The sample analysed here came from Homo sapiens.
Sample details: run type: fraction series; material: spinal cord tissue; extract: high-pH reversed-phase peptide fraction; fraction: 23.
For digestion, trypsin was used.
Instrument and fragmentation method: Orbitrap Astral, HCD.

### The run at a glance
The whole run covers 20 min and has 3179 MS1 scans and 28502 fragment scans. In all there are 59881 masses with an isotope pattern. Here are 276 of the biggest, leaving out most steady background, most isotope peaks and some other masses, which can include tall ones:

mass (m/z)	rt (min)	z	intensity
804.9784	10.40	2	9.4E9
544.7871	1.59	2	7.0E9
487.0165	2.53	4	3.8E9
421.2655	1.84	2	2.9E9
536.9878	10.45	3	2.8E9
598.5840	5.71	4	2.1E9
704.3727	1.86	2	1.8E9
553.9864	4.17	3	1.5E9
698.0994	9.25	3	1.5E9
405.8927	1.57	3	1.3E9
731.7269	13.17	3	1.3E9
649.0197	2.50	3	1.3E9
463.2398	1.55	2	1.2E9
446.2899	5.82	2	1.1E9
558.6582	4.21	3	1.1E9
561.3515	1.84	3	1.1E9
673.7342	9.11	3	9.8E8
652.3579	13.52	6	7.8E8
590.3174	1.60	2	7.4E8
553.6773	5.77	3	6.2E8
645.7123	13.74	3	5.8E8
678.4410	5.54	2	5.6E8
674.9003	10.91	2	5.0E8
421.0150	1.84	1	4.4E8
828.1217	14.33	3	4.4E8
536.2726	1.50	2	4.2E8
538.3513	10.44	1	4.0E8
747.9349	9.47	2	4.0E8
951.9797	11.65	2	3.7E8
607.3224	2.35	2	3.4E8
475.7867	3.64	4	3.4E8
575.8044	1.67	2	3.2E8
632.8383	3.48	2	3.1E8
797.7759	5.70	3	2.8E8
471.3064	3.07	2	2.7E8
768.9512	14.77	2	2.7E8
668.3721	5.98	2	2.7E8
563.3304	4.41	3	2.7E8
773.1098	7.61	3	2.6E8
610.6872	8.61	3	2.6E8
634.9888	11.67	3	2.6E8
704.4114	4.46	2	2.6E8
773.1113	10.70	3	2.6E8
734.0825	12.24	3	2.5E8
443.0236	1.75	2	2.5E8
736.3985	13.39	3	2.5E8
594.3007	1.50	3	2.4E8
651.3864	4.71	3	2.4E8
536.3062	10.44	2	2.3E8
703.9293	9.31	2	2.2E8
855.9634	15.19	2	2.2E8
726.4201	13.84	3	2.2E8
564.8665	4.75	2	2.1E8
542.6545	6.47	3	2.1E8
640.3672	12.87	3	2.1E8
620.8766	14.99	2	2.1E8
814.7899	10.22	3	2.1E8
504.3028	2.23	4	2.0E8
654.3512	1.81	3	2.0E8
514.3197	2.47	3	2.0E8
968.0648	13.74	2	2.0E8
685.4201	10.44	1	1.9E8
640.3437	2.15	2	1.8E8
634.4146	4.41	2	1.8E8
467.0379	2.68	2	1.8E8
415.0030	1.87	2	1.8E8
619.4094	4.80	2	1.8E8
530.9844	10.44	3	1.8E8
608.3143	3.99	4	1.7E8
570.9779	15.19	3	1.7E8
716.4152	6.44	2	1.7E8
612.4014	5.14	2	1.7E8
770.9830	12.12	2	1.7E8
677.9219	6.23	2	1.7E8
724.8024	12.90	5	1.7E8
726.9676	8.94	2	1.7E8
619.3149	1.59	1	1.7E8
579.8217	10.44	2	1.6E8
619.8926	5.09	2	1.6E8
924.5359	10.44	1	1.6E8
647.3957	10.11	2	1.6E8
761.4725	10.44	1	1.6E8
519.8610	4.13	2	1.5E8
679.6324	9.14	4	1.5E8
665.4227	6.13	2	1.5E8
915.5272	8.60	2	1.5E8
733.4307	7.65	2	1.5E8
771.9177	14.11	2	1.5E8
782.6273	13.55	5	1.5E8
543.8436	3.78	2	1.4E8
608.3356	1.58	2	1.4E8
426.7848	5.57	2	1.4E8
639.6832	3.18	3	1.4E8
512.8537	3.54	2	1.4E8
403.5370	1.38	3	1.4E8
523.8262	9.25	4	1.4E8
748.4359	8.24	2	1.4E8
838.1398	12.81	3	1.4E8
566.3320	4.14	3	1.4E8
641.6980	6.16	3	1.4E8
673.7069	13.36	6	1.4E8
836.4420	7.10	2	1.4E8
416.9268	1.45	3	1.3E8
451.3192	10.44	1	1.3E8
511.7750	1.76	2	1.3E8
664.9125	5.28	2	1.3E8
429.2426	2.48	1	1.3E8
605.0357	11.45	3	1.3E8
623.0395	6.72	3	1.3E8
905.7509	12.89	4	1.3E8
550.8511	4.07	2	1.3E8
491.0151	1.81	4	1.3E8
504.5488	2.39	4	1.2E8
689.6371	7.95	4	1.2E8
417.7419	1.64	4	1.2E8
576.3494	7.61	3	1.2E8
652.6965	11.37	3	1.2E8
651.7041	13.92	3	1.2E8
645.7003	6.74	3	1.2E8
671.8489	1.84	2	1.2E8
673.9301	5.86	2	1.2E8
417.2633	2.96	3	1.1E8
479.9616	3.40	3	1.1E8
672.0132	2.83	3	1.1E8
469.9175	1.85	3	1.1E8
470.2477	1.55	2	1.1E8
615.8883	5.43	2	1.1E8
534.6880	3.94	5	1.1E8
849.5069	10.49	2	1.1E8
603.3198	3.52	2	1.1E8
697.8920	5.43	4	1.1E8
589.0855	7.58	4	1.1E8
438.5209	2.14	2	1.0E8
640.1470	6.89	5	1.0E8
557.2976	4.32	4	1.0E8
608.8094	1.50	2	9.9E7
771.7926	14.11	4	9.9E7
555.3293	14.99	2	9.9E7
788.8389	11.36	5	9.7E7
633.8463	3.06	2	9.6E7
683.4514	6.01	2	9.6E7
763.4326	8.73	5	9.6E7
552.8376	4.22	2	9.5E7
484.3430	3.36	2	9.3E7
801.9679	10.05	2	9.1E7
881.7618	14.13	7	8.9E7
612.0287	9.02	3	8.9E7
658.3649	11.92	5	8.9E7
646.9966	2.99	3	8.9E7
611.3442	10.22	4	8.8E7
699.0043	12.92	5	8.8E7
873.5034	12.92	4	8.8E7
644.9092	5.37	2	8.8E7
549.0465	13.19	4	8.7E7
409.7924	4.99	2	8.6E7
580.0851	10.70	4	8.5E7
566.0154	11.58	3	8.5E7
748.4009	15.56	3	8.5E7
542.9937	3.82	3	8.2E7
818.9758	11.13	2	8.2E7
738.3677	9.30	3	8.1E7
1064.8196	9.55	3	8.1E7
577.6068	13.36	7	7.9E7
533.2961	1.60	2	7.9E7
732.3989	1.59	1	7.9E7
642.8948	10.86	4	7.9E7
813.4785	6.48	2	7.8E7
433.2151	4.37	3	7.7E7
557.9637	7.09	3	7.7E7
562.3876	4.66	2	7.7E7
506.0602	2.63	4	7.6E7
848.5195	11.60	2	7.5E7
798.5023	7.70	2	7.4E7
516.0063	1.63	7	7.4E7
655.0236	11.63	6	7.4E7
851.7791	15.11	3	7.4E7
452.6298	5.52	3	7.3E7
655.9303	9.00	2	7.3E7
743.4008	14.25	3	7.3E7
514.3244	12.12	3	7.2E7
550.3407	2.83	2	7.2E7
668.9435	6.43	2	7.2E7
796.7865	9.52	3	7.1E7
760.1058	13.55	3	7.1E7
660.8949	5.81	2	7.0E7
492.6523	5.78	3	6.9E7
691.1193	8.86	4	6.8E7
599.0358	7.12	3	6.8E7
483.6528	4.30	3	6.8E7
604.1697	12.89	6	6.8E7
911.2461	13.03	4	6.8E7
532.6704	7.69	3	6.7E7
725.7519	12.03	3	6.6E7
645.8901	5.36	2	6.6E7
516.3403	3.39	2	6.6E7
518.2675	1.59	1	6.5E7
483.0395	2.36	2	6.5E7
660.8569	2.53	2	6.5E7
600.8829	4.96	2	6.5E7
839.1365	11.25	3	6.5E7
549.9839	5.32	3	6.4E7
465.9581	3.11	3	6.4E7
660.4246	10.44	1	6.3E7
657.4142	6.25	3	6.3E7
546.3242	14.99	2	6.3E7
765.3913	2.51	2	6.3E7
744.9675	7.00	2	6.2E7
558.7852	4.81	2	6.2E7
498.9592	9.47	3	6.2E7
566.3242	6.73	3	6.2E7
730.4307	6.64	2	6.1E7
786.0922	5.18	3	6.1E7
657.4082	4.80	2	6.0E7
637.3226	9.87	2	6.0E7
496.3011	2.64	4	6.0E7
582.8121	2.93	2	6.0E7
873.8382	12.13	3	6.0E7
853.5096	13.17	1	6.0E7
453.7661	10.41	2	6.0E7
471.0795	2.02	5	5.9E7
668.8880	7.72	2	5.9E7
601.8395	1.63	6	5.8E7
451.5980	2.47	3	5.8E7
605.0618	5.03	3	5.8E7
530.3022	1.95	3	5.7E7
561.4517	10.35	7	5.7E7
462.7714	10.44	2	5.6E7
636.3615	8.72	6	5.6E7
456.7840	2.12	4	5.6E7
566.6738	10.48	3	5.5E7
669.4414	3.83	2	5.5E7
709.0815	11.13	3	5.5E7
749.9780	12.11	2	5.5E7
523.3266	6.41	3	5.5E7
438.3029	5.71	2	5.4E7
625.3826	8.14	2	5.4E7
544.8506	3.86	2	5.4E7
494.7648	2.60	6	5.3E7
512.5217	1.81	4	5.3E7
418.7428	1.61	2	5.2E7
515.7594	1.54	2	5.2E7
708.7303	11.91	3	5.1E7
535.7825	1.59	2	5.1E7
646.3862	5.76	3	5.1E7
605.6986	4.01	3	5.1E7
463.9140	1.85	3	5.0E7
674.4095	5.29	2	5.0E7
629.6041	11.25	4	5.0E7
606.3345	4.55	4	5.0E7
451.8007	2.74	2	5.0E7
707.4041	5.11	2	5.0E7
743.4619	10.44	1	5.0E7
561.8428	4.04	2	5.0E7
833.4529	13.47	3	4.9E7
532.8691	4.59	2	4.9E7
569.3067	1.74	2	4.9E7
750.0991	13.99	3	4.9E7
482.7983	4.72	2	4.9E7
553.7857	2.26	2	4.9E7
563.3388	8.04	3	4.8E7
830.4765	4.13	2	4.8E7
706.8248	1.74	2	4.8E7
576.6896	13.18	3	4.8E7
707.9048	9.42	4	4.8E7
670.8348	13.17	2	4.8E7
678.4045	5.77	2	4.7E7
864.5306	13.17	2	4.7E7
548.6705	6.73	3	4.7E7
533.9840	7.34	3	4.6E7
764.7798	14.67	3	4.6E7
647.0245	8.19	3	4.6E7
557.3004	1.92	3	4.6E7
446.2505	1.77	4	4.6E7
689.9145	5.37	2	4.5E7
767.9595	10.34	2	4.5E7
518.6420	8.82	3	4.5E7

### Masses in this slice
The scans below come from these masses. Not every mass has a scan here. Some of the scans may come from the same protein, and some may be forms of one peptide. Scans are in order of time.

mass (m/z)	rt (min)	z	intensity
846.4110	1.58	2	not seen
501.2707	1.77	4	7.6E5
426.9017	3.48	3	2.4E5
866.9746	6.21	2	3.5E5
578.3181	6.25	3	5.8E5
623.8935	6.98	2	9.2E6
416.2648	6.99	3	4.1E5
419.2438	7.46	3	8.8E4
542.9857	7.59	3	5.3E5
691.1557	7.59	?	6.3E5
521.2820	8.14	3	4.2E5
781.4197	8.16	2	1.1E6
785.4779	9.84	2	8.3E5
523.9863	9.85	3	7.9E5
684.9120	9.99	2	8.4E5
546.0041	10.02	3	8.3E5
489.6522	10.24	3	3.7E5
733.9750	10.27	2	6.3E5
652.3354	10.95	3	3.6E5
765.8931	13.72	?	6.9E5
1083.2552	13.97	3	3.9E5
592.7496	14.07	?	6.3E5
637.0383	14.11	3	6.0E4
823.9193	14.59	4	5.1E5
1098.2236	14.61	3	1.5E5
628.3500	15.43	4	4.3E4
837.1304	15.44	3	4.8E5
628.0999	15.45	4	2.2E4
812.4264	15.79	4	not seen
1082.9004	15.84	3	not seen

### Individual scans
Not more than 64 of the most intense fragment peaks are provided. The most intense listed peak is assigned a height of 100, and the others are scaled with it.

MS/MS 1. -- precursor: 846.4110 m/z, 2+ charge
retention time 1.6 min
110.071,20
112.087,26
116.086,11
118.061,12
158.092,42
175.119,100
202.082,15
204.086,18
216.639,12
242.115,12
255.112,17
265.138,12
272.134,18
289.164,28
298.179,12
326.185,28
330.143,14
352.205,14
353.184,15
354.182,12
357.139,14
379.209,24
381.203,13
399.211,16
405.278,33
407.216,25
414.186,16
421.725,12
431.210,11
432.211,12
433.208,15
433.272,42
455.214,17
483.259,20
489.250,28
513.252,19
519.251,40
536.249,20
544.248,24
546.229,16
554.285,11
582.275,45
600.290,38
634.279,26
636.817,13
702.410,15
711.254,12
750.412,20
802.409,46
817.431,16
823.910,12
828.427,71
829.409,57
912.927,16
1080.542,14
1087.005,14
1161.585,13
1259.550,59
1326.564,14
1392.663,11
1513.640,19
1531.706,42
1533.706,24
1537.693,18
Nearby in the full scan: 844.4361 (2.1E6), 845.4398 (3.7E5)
Assignments:
ion	m/z
y1 +R	175.119
y3 +GG	289.164
y5 +TE	519.251
y6 +D	634.279
y13	1259.550
b1 +(tmtpro)-Q	433.272
y1-NH3	158.092
y3-NH3	272.134
a1	405.278
internal PSG	242.115
R-NH3 immonium	112.087
Candidates: {"(tmtpro)-QPSGTGPEDTEGGR": "fairly high"}

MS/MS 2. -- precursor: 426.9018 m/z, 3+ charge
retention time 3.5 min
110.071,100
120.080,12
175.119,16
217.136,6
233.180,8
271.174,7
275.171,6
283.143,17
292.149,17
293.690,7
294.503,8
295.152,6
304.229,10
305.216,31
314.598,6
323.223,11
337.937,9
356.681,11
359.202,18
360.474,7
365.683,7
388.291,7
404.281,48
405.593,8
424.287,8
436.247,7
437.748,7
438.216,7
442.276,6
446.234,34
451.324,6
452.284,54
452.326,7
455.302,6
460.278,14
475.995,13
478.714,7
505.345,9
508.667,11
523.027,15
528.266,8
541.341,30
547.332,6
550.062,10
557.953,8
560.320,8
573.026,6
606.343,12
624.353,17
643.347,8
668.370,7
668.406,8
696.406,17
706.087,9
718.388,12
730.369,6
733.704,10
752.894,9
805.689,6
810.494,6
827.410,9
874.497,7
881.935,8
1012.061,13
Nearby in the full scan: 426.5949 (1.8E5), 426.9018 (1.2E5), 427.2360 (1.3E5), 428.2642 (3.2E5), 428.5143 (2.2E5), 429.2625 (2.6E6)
Assignments:
ion	m/z
y1 +R	175.119
y3 +PS	359.202
y4 +S	446.234
y5++ +H	292.149
y6 +F	730.369
y6++	365.683
y7 +P	827.410
b1 +(tmtpro)-F	452.284
b3 +PF	696.406
y5-H2O++	283.143
y6-H2O++	356.681
a1	424.287
a3	668.406
H immonium	110.071
F immonium	120.080
cleaved tag	305.216
Candidates: {"(tmtpro)-FPFHSPSR": "high"}

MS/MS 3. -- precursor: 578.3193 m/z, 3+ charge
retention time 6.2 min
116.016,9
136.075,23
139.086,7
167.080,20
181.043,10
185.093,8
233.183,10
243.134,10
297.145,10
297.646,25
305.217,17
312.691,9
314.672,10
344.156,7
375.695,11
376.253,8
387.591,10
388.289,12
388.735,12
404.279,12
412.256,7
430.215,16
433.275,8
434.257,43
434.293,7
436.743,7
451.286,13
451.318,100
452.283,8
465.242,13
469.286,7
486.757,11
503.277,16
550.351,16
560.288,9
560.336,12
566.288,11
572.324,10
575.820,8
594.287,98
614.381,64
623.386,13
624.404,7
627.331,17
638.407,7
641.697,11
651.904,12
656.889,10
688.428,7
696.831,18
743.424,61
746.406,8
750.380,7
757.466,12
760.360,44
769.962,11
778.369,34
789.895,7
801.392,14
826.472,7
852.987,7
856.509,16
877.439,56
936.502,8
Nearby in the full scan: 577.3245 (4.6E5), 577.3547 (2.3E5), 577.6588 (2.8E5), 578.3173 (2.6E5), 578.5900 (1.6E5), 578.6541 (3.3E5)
Assignments:
ion	m/z
y1 +K(tmtpro)	451.318
y2 +Y	614.381
y3 +E	743.424
y4 +L	856.509
b1 +(tmtpro)-E	434.257
b2 +C(cam)	594.287
b4 +PS	778.369
b5 +V	877.439
y1-NH3	434.293
y5-H2O++	469.286
b4-H2O	760.360
a2	566.288
a4	750.380
internal PS-H2O	167.080
internal PS	185.093
internal LE	243.134
Y immonium	136.075
Candidates: {"(tmtpro)-EC(cam)PSVLEYK(tmtpro)": "high"}

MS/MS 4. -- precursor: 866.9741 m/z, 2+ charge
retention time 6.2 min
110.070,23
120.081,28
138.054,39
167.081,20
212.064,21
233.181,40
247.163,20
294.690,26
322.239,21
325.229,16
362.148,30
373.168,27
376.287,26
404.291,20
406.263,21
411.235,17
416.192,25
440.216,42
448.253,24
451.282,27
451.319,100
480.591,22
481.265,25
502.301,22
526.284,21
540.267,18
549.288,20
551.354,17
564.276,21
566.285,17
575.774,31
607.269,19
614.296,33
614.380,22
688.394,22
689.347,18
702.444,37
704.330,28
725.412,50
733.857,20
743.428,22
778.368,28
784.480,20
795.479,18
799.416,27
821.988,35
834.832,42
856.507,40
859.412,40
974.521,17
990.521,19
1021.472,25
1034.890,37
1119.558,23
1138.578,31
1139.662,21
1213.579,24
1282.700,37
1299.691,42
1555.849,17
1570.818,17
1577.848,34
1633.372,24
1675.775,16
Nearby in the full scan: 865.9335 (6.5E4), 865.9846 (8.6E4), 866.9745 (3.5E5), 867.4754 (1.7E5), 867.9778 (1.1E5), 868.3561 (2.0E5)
The same neutral mass as scan 3, at another charge and at about the same time. Shared peaks include that scan's b4, y1, y2, y3 and y4.
Assignments:
ion	m/z
y1 +K(tmtpro)	451.319
y2 +Y	614.380
y3 +E	743.428
y4 +L	856.507
y7 +PSV	1139.662
y8 +C(cam)	1299.691
b4	778.368
b6 +VL	990.521
b7 +E	1119.558
y3-H2O	725.412
a1	406.263
internal PSVLE	526.284
internal PSVLEY	689.347
Candidates: {"(tmtpro)-EC(cam)PSVLEYK(tmtpro)": "high"}

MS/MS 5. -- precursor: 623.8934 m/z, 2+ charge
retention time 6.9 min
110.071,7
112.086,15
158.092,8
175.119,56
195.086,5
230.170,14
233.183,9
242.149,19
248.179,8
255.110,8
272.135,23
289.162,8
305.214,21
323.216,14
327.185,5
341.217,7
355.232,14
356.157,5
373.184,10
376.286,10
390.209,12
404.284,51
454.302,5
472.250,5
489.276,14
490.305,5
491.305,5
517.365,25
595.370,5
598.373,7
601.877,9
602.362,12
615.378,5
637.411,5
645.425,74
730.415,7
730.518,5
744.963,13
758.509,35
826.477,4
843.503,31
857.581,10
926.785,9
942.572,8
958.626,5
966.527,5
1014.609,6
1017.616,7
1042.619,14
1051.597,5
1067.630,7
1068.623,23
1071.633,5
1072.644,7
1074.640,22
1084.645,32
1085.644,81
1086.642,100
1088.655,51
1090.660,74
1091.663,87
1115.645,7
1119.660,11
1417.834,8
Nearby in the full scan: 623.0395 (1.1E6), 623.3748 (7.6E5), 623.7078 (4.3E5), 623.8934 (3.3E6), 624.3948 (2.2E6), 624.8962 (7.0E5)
Assignments:
ion	m/z
y1 +R	175.119
y2 +N	289.162
y3 +T	390.209
y4 +V	489.276
y5 +I	602.362
y6 +Q	730.415
y7 +L	843.503
b1 +(tmtpro)-V	404.284
b2 +L	517.365
b3 +Q	645.425
b4 +I	758.509
b5 +V	857.581
b6 +T	958.626
y1-NH3	158.092
y2-NH3	272.135
y3-NH3	373.184
y4-NH3	472.250
y7-NH3	826.477
a1	376.286
a4	730.518
precursor-NH3++	615.378
internal QIV	341.217
internal LQI	355.232
internal LQIV	454.302
R-NH3 immonium	112.086
cleaved tag	305.214
Candidates: {"(tmtpro)-VLQIVTNR": "high"}

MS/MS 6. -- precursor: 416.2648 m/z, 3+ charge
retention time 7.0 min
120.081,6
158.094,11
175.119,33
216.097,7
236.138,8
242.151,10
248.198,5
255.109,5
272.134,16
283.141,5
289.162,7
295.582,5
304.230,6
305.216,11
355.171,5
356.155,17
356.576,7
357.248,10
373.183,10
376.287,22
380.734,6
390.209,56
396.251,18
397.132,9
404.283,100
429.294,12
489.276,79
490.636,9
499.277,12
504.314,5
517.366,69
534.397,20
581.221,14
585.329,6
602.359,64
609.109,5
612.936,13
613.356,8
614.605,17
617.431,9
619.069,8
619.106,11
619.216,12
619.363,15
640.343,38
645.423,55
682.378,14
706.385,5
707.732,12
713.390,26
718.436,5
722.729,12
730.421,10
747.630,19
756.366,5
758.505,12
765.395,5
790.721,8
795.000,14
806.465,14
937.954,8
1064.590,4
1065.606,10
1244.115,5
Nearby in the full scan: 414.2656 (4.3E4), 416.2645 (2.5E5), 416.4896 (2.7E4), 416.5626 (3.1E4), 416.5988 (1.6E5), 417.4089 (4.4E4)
Same neutral mass as scan 5, in a different charge state and at about the same time. Shared peaks include scan 5's b3, b4, y1, y2, y3, y4, y5 and y6.
Assignments:
ion	m/z
y1 +R	175.119
y2 +N	289.162
y3 +T	390.209
y4 +V	489.276
y5 +I	602.359
y6 +Q	730.421
b1 +(tmtpro)-V	404.283
b2 +L	517.366
b3 +Q	645.423
b4 +I	758.505
y1-NH3	158.094
y2-NH3	272.134
y3-NH3	373.183
y4-H2O++	236.138
y5-NH3	585.329
y6-NH3	713.390
a1	376.287
a3	617.431
internal TN	216.097
internal LQ	242.151
cleaved tag	305.216
Candidates: {"(tmtpro)-VLQIVTNR": "high"}

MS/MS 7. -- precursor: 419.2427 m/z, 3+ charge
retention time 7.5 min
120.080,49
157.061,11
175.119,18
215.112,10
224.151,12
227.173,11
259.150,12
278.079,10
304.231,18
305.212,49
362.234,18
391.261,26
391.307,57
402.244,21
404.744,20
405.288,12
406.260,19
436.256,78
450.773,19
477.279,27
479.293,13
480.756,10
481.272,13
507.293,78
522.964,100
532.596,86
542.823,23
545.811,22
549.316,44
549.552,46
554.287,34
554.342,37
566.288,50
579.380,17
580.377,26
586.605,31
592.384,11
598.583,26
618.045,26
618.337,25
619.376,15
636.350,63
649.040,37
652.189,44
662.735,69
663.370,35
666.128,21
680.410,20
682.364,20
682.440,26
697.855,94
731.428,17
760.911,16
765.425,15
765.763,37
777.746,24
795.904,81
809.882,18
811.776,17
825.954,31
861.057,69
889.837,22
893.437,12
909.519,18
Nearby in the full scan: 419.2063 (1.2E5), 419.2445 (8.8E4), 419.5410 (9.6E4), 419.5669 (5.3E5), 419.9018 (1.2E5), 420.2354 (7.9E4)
Assignments:
ion	m/z
y1 +R	175.119
y3 +VQ	402.244
y4 +F	549.316
y5 +S	636.350
b1 +(tmtpro)-M	436.256
b2 +A	507.293
y5-H2O	618.337
y6-H2O	731.428
a2	479.293
a3	592.384
F immonium	120.080
Candidates: {"(tmtpro)-MALSFVQR": "high"}

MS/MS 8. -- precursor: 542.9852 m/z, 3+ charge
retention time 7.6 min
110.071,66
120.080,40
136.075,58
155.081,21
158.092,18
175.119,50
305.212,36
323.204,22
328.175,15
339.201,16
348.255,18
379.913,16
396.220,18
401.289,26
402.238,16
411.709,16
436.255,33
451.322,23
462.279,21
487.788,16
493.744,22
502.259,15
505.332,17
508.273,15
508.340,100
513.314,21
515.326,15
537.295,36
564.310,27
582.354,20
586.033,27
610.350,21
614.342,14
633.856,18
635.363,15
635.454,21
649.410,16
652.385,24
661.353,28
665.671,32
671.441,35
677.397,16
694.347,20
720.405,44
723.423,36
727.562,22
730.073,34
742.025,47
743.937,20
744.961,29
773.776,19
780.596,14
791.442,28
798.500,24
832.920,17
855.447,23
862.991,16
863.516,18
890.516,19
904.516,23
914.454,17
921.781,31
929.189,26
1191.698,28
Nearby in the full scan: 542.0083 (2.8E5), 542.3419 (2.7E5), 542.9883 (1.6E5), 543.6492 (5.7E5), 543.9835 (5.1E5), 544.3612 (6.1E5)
Assignments:
ion	m/z
y1 +R	175.119
y3 +IL	401.289
y4 +N	515.326
y5 +H	652.385
y6 +A	723.423
y10	1191.698
b1 +(tmtpro)-M	436.255
b2 +Q	564.310
b3 +L	677.397
b4 +N	791.442
b5 +L	904.516
y1-NH3	158.092
y5-NH3	635.363
a3	649.410
H immonium	110.071
cleaved tag	305.212
Candidates: {"(tmtpro)-MQLNLAHNILR": "high"}

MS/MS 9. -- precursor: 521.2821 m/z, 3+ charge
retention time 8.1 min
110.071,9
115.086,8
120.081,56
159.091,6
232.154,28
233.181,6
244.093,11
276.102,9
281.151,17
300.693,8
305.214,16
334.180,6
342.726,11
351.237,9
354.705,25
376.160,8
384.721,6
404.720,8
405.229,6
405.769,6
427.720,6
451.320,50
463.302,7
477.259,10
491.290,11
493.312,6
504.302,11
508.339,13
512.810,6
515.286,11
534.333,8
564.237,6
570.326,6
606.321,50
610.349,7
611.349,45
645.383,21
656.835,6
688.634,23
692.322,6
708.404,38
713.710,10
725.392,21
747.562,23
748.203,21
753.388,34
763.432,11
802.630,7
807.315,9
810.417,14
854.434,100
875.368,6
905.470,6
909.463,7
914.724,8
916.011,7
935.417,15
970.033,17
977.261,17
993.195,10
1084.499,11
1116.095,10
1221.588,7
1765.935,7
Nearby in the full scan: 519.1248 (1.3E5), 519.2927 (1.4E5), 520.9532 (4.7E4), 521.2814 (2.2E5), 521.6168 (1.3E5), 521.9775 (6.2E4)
Assignments:
ion	m/z
y1 +K(tmtpro)	451.320
y2 +C(cam)	611.349
y3 +P	708.404
y3++	354.705
y4++ +T	405.229
b1 +(tmtpro)-W	491.290
b2 +D	606.321
b3 +F	753.388
b4 +T	854.434
a1	463.302
a3	725.392
F immonium	120.081
W immonium	159.091
cleaved tag	305.214
Candidates: {"(tmtpro)-WDFTPC(cam)K(tmtpro)": "high"}

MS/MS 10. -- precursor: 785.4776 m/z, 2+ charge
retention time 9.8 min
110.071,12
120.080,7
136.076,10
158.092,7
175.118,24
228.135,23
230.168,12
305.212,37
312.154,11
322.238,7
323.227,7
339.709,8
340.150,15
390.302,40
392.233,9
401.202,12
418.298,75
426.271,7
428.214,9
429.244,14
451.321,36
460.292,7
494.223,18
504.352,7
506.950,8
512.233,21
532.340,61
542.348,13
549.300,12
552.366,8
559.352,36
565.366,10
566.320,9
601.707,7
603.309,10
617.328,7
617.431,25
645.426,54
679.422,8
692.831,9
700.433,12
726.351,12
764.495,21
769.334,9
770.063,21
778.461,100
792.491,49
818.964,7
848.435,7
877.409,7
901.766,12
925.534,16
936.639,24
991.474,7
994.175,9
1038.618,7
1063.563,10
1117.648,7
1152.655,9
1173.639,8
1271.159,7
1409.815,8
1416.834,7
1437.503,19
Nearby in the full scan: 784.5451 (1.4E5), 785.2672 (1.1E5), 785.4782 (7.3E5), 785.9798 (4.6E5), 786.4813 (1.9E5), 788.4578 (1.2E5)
Assignments:
ion	m/z
y1 +K(tmtpro)	451.321
y2 +T	552.366
y4 +PE	778.461
y5 +F	925.534
y6 +L	1038.618
y7 +N	1152.655
b1 +(tmtpro)-I	418.298
b2 +N	532.340
b3 +L	645.426
b4 +F	792.491
a1	390.302
a2	504.352
a3	617.431
a4	764.495
internal NL	228.135
F immonium	120.080
cleaved tag	305.212
Candidates: {"(tmtpro)-INLFPETK(tmtpro)": "high"}

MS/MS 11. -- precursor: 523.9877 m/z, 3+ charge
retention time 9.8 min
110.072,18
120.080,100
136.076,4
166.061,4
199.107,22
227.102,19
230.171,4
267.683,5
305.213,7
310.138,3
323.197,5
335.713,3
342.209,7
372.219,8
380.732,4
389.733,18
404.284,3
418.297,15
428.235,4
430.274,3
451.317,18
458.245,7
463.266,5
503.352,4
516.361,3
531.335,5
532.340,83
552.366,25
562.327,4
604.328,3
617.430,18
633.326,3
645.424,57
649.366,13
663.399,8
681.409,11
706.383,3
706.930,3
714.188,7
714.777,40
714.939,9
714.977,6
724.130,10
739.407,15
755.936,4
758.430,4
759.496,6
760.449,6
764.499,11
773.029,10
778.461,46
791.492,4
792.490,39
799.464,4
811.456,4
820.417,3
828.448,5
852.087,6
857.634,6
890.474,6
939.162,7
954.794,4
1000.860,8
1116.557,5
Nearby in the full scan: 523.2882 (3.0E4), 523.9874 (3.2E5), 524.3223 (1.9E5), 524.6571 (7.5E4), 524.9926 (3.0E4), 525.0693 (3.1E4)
The same neutral mass as scan 10, at another charge and at about the same time. Shared peaks include scan 10's b1, b2, b3, b4, y1, y2 and y4.
Assignments:
ion	m/z
y1 +K(tmtpro)	451.317
y2 +T	552.366
y3 +E	681.409
y4 +P	778.461
y4++	389.733
y5++ +F	463.266
b1 +(tmtpro)-I	418.297
b2 +N	532.340
b3 +L	645.424
b4 +F	792.490
y2-H2O++	267.683
y3-H2O	663.399
y4-H2O	760.449
y4-H2O++	380.732
a3	617.430
a4	764.499
internal PE-CO	199.107
internal PE	227.102
F immonium	120.080
cleaved tag	305.213
Candidates: {"(tmtpro)-INLFPETK(tmtpro)": "high"}

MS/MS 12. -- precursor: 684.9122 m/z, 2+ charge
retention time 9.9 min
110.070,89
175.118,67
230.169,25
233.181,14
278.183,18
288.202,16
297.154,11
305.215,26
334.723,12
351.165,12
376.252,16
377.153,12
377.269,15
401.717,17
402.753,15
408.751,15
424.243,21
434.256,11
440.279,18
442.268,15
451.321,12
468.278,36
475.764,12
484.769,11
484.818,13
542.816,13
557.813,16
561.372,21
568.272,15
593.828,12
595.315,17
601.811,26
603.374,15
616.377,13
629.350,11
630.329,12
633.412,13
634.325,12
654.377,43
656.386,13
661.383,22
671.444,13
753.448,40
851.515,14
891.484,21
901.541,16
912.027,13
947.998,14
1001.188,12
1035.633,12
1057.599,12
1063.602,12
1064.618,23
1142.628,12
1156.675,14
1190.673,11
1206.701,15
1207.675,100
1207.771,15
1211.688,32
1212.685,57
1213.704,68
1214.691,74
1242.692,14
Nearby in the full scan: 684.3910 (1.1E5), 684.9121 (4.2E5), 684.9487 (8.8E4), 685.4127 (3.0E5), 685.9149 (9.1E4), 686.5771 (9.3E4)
Assignments:
ion	m/z
y1 +R	175.118
y2 +L	288.202
y5 +QSL	616.377
y8 +SVV	901.541
b1 +(tmtpro)-Y	468.278
b3 +SV	654.377
b4 +V	753.448
y8-H2O++	442.268
b7-H2O	1063.602
a1	440.279
cleaved tag	305.215
Candidates: {"(tmtpro)-YSVVQSLLR": "high"}

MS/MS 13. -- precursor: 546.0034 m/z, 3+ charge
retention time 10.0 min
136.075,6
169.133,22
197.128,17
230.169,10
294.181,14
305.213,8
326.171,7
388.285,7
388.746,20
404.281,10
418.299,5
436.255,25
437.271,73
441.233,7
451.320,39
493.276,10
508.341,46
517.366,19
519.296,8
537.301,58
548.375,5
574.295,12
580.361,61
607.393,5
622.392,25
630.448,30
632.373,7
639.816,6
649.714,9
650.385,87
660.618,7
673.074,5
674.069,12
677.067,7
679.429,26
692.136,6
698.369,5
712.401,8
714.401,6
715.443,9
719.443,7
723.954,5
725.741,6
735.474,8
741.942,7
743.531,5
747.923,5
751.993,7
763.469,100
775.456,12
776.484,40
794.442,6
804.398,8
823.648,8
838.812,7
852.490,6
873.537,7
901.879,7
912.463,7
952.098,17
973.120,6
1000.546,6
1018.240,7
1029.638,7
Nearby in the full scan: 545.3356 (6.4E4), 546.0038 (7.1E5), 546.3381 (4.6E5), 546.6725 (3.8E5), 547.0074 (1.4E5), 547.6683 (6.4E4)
Assignments:
ion	m/z
y1 +K(tmtpro)	451.320
y2 +E	580.361
y3 +V	679.429
y4 +P	776.484
y4++	388.746
y5 +P	873.537
y5++	437.271
b1 +(tmtpro)-M	436.255
b2 +T	537.301
b3 +I	650.385
b4 +L	763.469
b2-H2O	519.296
b3-H2O	632.373
a3	622.392
a4	735.474
internal PV-CO	169.133
internal PV	197.128
internal PPV	294.181
internal PVE	326.171
cleaved tag	305.213
Candidates: {"(tmtpro)-MTILPPVEK(tmtpro)": "high"}

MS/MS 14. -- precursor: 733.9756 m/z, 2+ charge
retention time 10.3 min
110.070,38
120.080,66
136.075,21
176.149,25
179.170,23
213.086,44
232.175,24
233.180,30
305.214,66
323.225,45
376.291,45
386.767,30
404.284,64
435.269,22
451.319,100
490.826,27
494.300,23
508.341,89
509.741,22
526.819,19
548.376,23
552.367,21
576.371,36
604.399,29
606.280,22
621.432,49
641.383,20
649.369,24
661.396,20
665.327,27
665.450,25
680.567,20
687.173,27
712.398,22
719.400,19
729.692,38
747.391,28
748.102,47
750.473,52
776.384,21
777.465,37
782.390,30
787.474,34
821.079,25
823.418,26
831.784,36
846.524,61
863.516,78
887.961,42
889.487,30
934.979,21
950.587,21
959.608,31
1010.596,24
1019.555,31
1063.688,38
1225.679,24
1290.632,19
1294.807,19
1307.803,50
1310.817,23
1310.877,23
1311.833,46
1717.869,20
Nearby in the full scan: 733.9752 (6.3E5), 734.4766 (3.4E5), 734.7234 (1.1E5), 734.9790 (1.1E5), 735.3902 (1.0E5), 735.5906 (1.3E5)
Assignments:
ion	m/z
y1 +K(tmtpro)	451.319
y2 +G	508.341
y3 +I	621.432
y4 +E	750.473
y6 +SL	950.587
y7 +L	1063.688
b1 +(tmtpro)-V	404.284
b3 +LS	604.399
b5 +LE	846.524
b6 +I	959.608
a1	376.291
cleaved tag	305.214
Candidates: {"(tmtpro)-VLSLEIGK(tmtpro)": "high"}

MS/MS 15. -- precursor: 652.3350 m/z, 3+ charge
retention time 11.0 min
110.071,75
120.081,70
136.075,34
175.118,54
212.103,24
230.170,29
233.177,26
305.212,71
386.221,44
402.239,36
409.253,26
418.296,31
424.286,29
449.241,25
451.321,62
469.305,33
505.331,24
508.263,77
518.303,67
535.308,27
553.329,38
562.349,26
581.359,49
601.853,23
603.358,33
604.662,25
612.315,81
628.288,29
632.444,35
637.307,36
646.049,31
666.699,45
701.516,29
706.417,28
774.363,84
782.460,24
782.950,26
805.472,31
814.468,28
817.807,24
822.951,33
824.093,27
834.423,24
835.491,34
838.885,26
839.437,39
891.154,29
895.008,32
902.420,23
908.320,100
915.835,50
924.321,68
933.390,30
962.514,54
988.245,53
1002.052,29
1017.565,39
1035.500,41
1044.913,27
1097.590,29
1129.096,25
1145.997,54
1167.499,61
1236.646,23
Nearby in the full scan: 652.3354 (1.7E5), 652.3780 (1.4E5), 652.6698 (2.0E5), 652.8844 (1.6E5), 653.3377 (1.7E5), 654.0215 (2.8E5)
Assignments:
ion	m/z
y1 +R	175.118
y3 +WF	508.263
y4 +E	637.307
y5 +H	774.363
y6 +Q	902.420
b2 +(tmtpro)-FC(cam)	612.315
b4 +LN	839.437
a1	424.286
H immonium	110.071
F immonium	120.081
cleaved tag	305.212
Candidates: {"(tmtpro)-FC(cam)LNTLQHEWFR": "high"}

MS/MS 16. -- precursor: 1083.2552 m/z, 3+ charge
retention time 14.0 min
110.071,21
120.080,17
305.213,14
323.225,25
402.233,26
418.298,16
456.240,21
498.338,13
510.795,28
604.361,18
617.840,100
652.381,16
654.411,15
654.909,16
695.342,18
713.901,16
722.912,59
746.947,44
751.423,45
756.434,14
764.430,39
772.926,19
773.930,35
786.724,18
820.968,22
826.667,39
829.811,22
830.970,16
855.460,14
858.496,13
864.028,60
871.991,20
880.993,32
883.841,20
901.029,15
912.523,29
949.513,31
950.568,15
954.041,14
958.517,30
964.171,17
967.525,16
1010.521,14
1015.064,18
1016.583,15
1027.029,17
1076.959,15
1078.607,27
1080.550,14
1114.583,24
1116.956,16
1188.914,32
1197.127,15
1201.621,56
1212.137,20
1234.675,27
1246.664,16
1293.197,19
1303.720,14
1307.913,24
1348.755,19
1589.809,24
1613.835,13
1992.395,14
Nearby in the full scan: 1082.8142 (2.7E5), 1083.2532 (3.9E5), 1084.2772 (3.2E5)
Assignments:
ion	m/z
y7	756.434
y9 +GV	912.523
y11 +SD	1114.583
y12 +S	1201.621
y16	1589.809
b6++	510.795
b8 +VD	1234.675
b8++	617.840
b10++ +PL	722.912
b15++	967.525
b20++	1197.127
b21++ +V	1246.664
y10-NH3	1010.521
b10-H2O++	713.901
b11-H2O++	764.430
b12-H2O++	820.968
b13-NH3++	871.991
b15-H2O++	958.517
b16-H2O++	1015.064
cleaved tag	305.213
Candidates: {"(tmtpro)-YRIPADVDPLTITSSLSSDGVLTVNGPR": "fairly high"}

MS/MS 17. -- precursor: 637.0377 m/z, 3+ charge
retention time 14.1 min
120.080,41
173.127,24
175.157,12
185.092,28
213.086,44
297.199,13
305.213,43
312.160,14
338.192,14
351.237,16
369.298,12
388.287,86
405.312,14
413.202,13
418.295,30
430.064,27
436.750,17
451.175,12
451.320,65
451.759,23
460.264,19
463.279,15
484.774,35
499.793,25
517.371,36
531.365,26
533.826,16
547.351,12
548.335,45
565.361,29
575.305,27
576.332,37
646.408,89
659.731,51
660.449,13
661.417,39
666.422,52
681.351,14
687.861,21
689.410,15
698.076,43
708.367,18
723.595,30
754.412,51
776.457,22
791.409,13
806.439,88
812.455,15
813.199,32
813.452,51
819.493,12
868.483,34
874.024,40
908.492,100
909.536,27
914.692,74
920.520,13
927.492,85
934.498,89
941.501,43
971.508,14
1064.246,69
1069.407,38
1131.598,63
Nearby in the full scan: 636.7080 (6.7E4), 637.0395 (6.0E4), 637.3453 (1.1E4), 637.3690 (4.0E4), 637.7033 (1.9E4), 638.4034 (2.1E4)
Assignments:
ion	m/z
y1 +K(tmtpro)	451.320
y2 +N(-nh3)	548.335
y3 +L	661.417
b1 +(tmtpro)-L	418.295
b2 +V	517.371
b3 +E	646.408
b4 +C(cam)	806.439
y9-H2O++	687.861
b7-H2O	1131.598
cleaved tag	305.213
Candidates: {"(tmtpro)-LVEC(cam)LETVLN(-nh3)K(tmtpro)": "medium"}

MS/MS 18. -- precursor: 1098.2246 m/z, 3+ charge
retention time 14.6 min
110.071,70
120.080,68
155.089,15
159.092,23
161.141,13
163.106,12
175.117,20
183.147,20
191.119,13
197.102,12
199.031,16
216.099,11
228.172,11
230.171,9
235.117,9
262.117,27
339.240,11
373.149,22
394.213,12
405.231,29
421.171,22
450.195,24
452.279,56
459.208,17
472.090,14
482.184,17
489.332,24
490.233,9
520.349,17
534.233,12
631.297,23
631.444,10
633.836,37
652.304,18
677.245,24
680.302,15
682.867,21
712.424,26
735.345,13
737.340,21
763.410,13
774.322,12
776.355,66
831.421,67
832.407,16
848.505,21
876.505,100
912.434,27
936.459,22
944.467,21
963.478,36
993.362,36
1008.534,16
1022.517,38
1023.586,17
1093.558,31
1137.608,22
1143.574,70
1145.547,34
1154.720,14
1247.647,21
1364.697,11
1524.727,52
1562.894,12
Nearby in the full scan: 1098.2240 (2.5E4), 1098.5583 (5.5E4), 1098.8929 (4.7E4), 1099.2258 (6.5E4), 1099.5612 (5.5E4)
Assignments:
ion	m/z
y1 +R	175.117
y8	912.434
y12	1364.697
y13 +C(cam)	1524.727
b4	763.410
b5 +L	876.505
b6 +F	1023.586
b7 +N	1137.608
b8-H2O	1247.647
a5	848.505
internal TEDL	459.208
internal DLFN	490.233
H immonium	110.071
F immonium	120.080
Candidates: {"(tmtpro)-LTEDLFNQVPGIHC(cam)NPLQGAMYAFPR": "fairly high"}

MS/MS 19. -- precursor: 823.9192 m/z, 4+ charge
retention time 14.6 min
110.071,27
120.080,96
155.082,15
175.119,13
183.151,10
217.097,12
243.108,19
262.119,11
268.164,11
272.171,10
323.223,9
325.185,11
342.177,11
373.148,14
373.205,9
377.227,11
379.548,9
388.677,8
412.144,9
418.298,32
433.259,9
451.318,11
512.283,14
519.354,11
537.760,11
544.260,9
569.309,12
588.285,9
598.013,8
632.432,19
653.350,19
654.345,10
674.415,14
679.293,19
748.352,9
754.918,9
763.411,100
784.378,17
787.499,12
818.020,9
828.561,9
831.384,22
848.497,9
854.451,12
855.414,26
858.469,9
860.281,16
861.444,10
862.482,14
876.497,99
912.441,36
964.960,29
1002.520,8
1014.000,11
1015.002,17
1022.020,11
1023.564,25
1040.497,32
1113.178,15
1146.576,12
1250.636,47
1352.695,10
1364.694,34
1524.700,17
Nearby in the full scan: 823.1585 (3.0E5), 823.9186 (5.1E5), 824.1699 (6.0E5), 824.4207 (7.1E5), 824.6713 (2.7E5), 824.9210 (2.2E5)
The same neutral mass as scan 18, at another charge and at about the same time. Shared peaks include scan 18's b4, b5, b6, y1, y8, y12 and y13.
Assignments:
ion	m/z
y1 +R	175.119
y2 +P	272.171
y5 +YAF	653.350
y6 +M	784.378
y7 +A	855.414
y8 +G	912.441
y9 +Q	1040.497
y11 +PL	1250.636
y12 +N	1364.694
y13 +C(cam)	1524.700
y14++ +H	831.384
y17++ +PGI	964.960
b1 +(tmtpro)-L	418.298
b2 +T	519.354
b4 +ED	763.411
b5 +L	876.497
b6 +F	1023.564
b15++	1022.020
internal PG	155.082
internal NQ	243.108
internal FN	262.119
internal PGI	268.164
internal QVP	325.185
internal NQV	342.177
internal PGIHC(cam)N	679.293
H immonium	110.071
F immonium	120.080
Candidates: {"(tmtpro)-LTEDLFNQVPGIHC(cam)NPLQGAMYAFPR": "high"}

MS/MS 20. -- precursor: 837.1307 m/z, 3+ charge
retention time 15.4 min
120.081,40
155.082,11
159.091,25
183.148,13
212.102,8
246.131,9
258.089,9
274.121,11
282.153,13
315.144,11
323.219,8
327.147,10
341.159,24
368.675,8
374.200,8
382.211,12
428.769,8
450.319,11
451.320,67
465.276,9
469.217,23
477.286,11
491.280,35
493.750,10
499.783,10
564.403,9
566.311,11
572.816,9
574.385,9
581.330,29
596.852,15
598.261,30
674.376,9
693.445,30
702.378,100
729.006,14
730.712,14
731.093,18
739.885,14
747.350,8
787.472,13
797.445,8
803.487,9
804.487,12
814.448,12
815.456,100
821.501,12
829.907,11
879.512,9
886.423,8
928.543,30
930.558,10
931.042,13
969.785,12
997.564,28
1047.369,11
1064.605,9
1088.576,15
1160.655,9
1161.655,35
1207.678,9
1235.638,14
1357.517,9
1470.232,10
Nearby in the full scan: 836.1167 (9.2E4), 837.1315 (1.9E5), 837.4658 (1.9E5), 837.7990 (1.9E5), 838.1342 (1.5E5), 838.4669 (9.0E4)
Assignments:
ion	m/z
y1 +K(tmtpro)	451.320
y2 +I	564.403
y3 +E	693.445
y4 +Q	821.501
y6 +GW	1064.605
y7 +P	1161.655
y7++	581.330
b2 +(tmtpro)-GE	491.280
b5 +PGG	702.378
b6 +I	815.456
b7 +L	928.543
b8 +C(cam)	1088.576
b9 +F	1235.638
y4-H2O	803.487
y4-NH3	804.487
y7-NH3++	572.816
b6-H2O	797.445
a5	674.376
internal PG	155.082
internal PGG	212.102
internal LC(cam)	274.121
internal WQ	315.144
internal PGW	341.159
internal PGWQ	469.217
internal PGWQE	598.261
F immonium	120.081
W immonium	159.091
Candidates: {"(tmtpro)-GEPGGILC(cam)FLPGWQEIK(tmtpro)": "high"}

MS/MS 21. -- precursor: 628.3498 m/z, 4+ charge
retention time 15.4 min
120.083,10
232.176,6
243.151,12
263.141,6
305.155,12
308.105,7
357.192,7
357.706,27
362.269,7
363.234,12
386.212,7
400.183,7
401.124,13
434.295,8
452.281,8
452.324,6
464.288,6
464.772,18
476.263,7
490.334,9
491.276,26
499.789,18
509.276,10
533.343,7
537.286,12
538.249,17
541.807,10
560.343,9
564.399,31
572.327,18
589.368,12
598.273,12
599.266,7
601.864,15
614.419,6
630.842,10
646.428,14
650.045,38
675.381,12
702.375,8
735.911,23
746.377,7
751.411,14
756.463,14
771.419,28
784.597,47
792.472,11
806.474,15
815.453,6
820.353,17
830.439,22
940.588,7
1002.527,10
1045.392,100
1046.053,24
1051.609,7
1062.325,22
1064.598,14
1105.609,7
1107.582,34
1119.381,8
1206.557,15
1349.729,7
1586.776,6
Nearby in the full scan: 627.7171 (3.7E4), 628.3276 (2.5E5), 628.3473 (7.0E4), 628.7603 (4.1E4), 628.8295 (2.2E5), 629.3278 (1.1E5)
Assignments:
ion	m/z
y2 +IK(tmtpro)	564.399
y6	1064.598
b2 +(tmtpro)-GE	491.276
b5 +PGG	702.375
b6 +I	815.453
y1-NH3	434.295
y7-H2O++	572.327
F immonium	120.083
Candidates: {"(tmtpro)-GEPGGILC(cam)FLPGWQEIK(tmtpro) isolated at M+1": "medium"}

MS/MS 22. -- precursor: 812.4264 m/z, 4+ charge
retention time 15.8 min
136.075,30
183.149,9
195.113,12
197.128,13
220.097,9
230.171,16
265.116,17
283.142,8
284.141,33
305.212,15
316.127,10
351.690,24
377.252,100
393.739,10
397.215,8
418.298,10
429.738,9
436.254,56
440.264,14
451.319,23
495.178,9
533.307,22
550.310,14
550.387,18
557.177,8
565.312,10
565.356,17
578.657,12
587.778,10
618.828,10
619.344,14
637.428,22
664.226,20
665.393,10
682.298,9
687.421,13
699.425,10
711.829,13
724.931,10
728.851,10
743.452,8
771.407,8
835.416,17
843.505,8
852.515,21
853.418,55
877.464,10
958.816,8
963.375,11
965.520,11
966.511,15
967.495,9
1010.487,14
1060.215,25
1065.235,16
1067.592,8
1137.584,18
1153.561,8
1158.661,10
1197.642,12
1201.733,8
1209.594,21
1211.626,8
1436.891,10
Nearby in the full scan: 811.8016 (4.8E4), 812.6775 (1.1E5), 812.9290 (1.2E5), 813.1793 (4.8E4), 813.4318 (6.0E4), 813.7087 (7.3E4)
Assignments:
ion	m/z
y1 +K(tmtpro)	451.319
y2 +V	550.387
y3 +S	637.428
y8	1201.733
y17++	1197.642
b3 +(tmtpro)-SSA	550.310
b6 +STD	853.418
b7 +L	966.511
b9 +QD	1209.594
b4-H2O	619.344
b6-H2O	835.416
internal PAPWL	565.312
Y immonium	136.075
Candidates: {"(tmtpro)-SSASTDLQDYTYYFVPAPWLSVK(tmtpro)": "fairly high"}

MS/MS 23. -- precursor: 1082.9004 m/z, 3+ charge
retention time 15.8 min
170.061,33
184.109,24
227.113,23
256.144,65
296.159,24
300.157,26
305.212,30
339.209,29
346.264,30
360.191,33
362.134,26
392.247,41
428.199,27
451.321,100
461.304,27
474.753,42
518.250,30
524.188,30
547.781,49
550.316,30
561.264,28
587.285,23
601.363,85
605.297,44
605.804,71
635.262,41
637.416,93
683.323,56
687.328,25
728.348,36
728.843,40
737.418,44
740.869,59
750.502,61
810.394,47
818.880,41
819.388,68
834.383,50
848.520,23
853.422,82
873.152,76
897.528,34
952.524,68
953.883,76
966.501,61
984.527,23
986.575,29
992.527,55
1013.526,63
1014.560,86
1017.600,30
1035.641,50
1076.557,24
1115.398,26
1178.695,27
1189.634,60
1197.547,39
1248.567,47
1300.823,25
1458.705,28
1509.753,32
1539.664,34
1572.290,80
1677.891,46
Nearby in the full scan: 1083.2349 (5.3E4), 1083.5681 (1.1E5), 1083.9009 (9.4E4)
Same neutral mass as scan 22, in a different charge state and at about the same time. Recurring here: scan 22's b3, b6, b7, y1 and y3.
Assignments:
ion	m/z
y1 +K(tmtpro)	451.321
y3 +SV	637.416
y4 +L	750.502
y8++	601.363
b1 +(tmtpro)-S	392.247
b3 +SA	550.316
b6 +STD	853.422
b7 +L	966.501
b8-H2O	1076.557
cleaved tag	305.212
Candidates: {"(tmtpro)-SSASTDLQDYTYYFVPAPWLSVK(tmtpro)": "fairly high"}

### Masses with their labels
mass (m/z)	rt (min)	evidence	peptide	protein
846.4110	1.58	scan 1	(tmtpro)-QPSGTGPEDTEGGR	MAPT
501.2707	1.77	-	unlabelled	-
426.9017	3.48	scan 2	(tmtpro)-FPFHSPSR	CRYAB
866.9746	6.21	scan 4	(tmtpro)-EC(cam)PSVLEYK(tmtpro)	PSAT1
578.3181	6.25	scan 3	(tmtpro)-EC(cam)PSVLEYK(tmtpro)	PSAT1
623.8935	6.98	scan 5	(tmtpro)-VLQIVTNR	AP2A1
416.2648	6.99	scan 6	(tmtpro)-VLQIVTNR	AP2A1
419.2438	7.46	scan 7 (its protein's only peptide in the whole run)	(tmtpro)-MALSFVQR	GPS1 (rests on one peptide)
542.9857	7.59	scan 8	(tmtpro)-MQLNLAHNILR	PRELP
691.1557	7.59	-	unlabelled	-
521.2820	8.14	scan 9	(tmtpro)-WDFTPC(cam)K(tmtpro)	ATP6V1A
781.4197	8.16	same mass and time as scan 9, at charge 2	(tmtpro)-WDFTPC(cam)K(tmtpro)	ATP6V1A
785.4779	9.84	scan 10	(tmtpro)-INLFPETK(tmtpro)	AP2A1
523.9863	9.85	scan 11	(tmtpro)-INLFPETK(tmtpro)	AP2A1
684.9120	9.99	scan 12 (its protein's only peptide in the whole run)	(tmtpro)-YSVVQSLLR	ABTB2 (rests on one peptide)
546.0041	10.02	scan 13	(tmtpro)-MTILPPVEK(tmtpro)	GPT2
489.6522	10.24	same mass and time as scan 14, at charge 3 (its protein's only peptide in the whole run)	(tmtpro)-VLSLEIGK(tmtpro)	PPT1 (rests on one peptide)
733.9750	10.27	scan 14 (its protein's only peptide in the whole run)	(tmtpro)-VLSLEIGK(tmtpro)	PPT1 (rests on one peptide)
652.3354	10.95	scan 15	(tmtpro)-FC(cam)LNTLQHEWFR	KANK1
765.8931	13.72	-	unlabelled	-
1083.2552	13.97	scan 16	(tmtpro)-YRIPADVDPLTITSSLSSDGVLTVNGPR	CRYAB
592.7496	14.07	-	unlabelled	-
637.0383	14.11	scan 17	(tmtpro)-LVEC(cam)LETVLN(-nh3)K(tmtpro) (uncertain)	AP2A1, if the peptide is right
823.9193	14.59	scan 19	(tmtpro)-LTEDLFNQVPGIHC(cam)NPLQGAMYAFPR	GPT2
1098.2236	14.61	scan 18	(tmtpro)-LTEDLFNQVPGIHC(cam)NPLQGAMYAFPR	GPT2
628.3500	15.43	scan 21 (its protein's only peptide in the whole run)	(tmtpro)-GEPGGILC(cam)FLPGWQEIK(tmtpro) isolated at M+1 (uncertain)	DHX30, if the peptide is right (rests on one peptide)
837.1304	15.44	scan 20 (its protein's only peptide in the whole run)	(tmtpro)-GEPGGILC(cam)FLPGWQEIK(tmtpro)	DHX30 (rests on one peptide)
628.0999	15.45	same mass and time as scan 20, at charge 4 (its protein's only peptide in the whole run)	(tmtpro)-GEPGGILC(cam)FLPGWQEIK(tmtpro)	DHX30 (rests on one peptide)
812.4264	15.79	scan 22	(tmtpro)-SSASTDLQDYTYYFVPAPWLSVK(tmtpro)	AP2A1
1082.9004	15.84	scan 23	(tmtpro)-SSASTDLQDYTYYFVPAPWLSVK(tmtpro)	AP2A1

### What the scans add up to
- Scans 2 and 16: 2 peptides of Alpha-crystallin B chain (CRYAB, P02511). These scans cover residues 15-22 and 122-149 of its 175 residues.
- Scans 5, 6, 10, 11, 22 and 23: 3 peptides of AP-2 complex subunit alpha-1 (AP2A1, O95782). These scans cover residues 238-260, 465-472 and 549-556 of its 977 residues. Scan 17 may belong here too.
- Scans 13, 18 and 19: 2 peptides of Alanine aminotransferase 2 (GPT2, Q8TD30). These scans cover residues 419-444 and 495-503 of its 523 residues.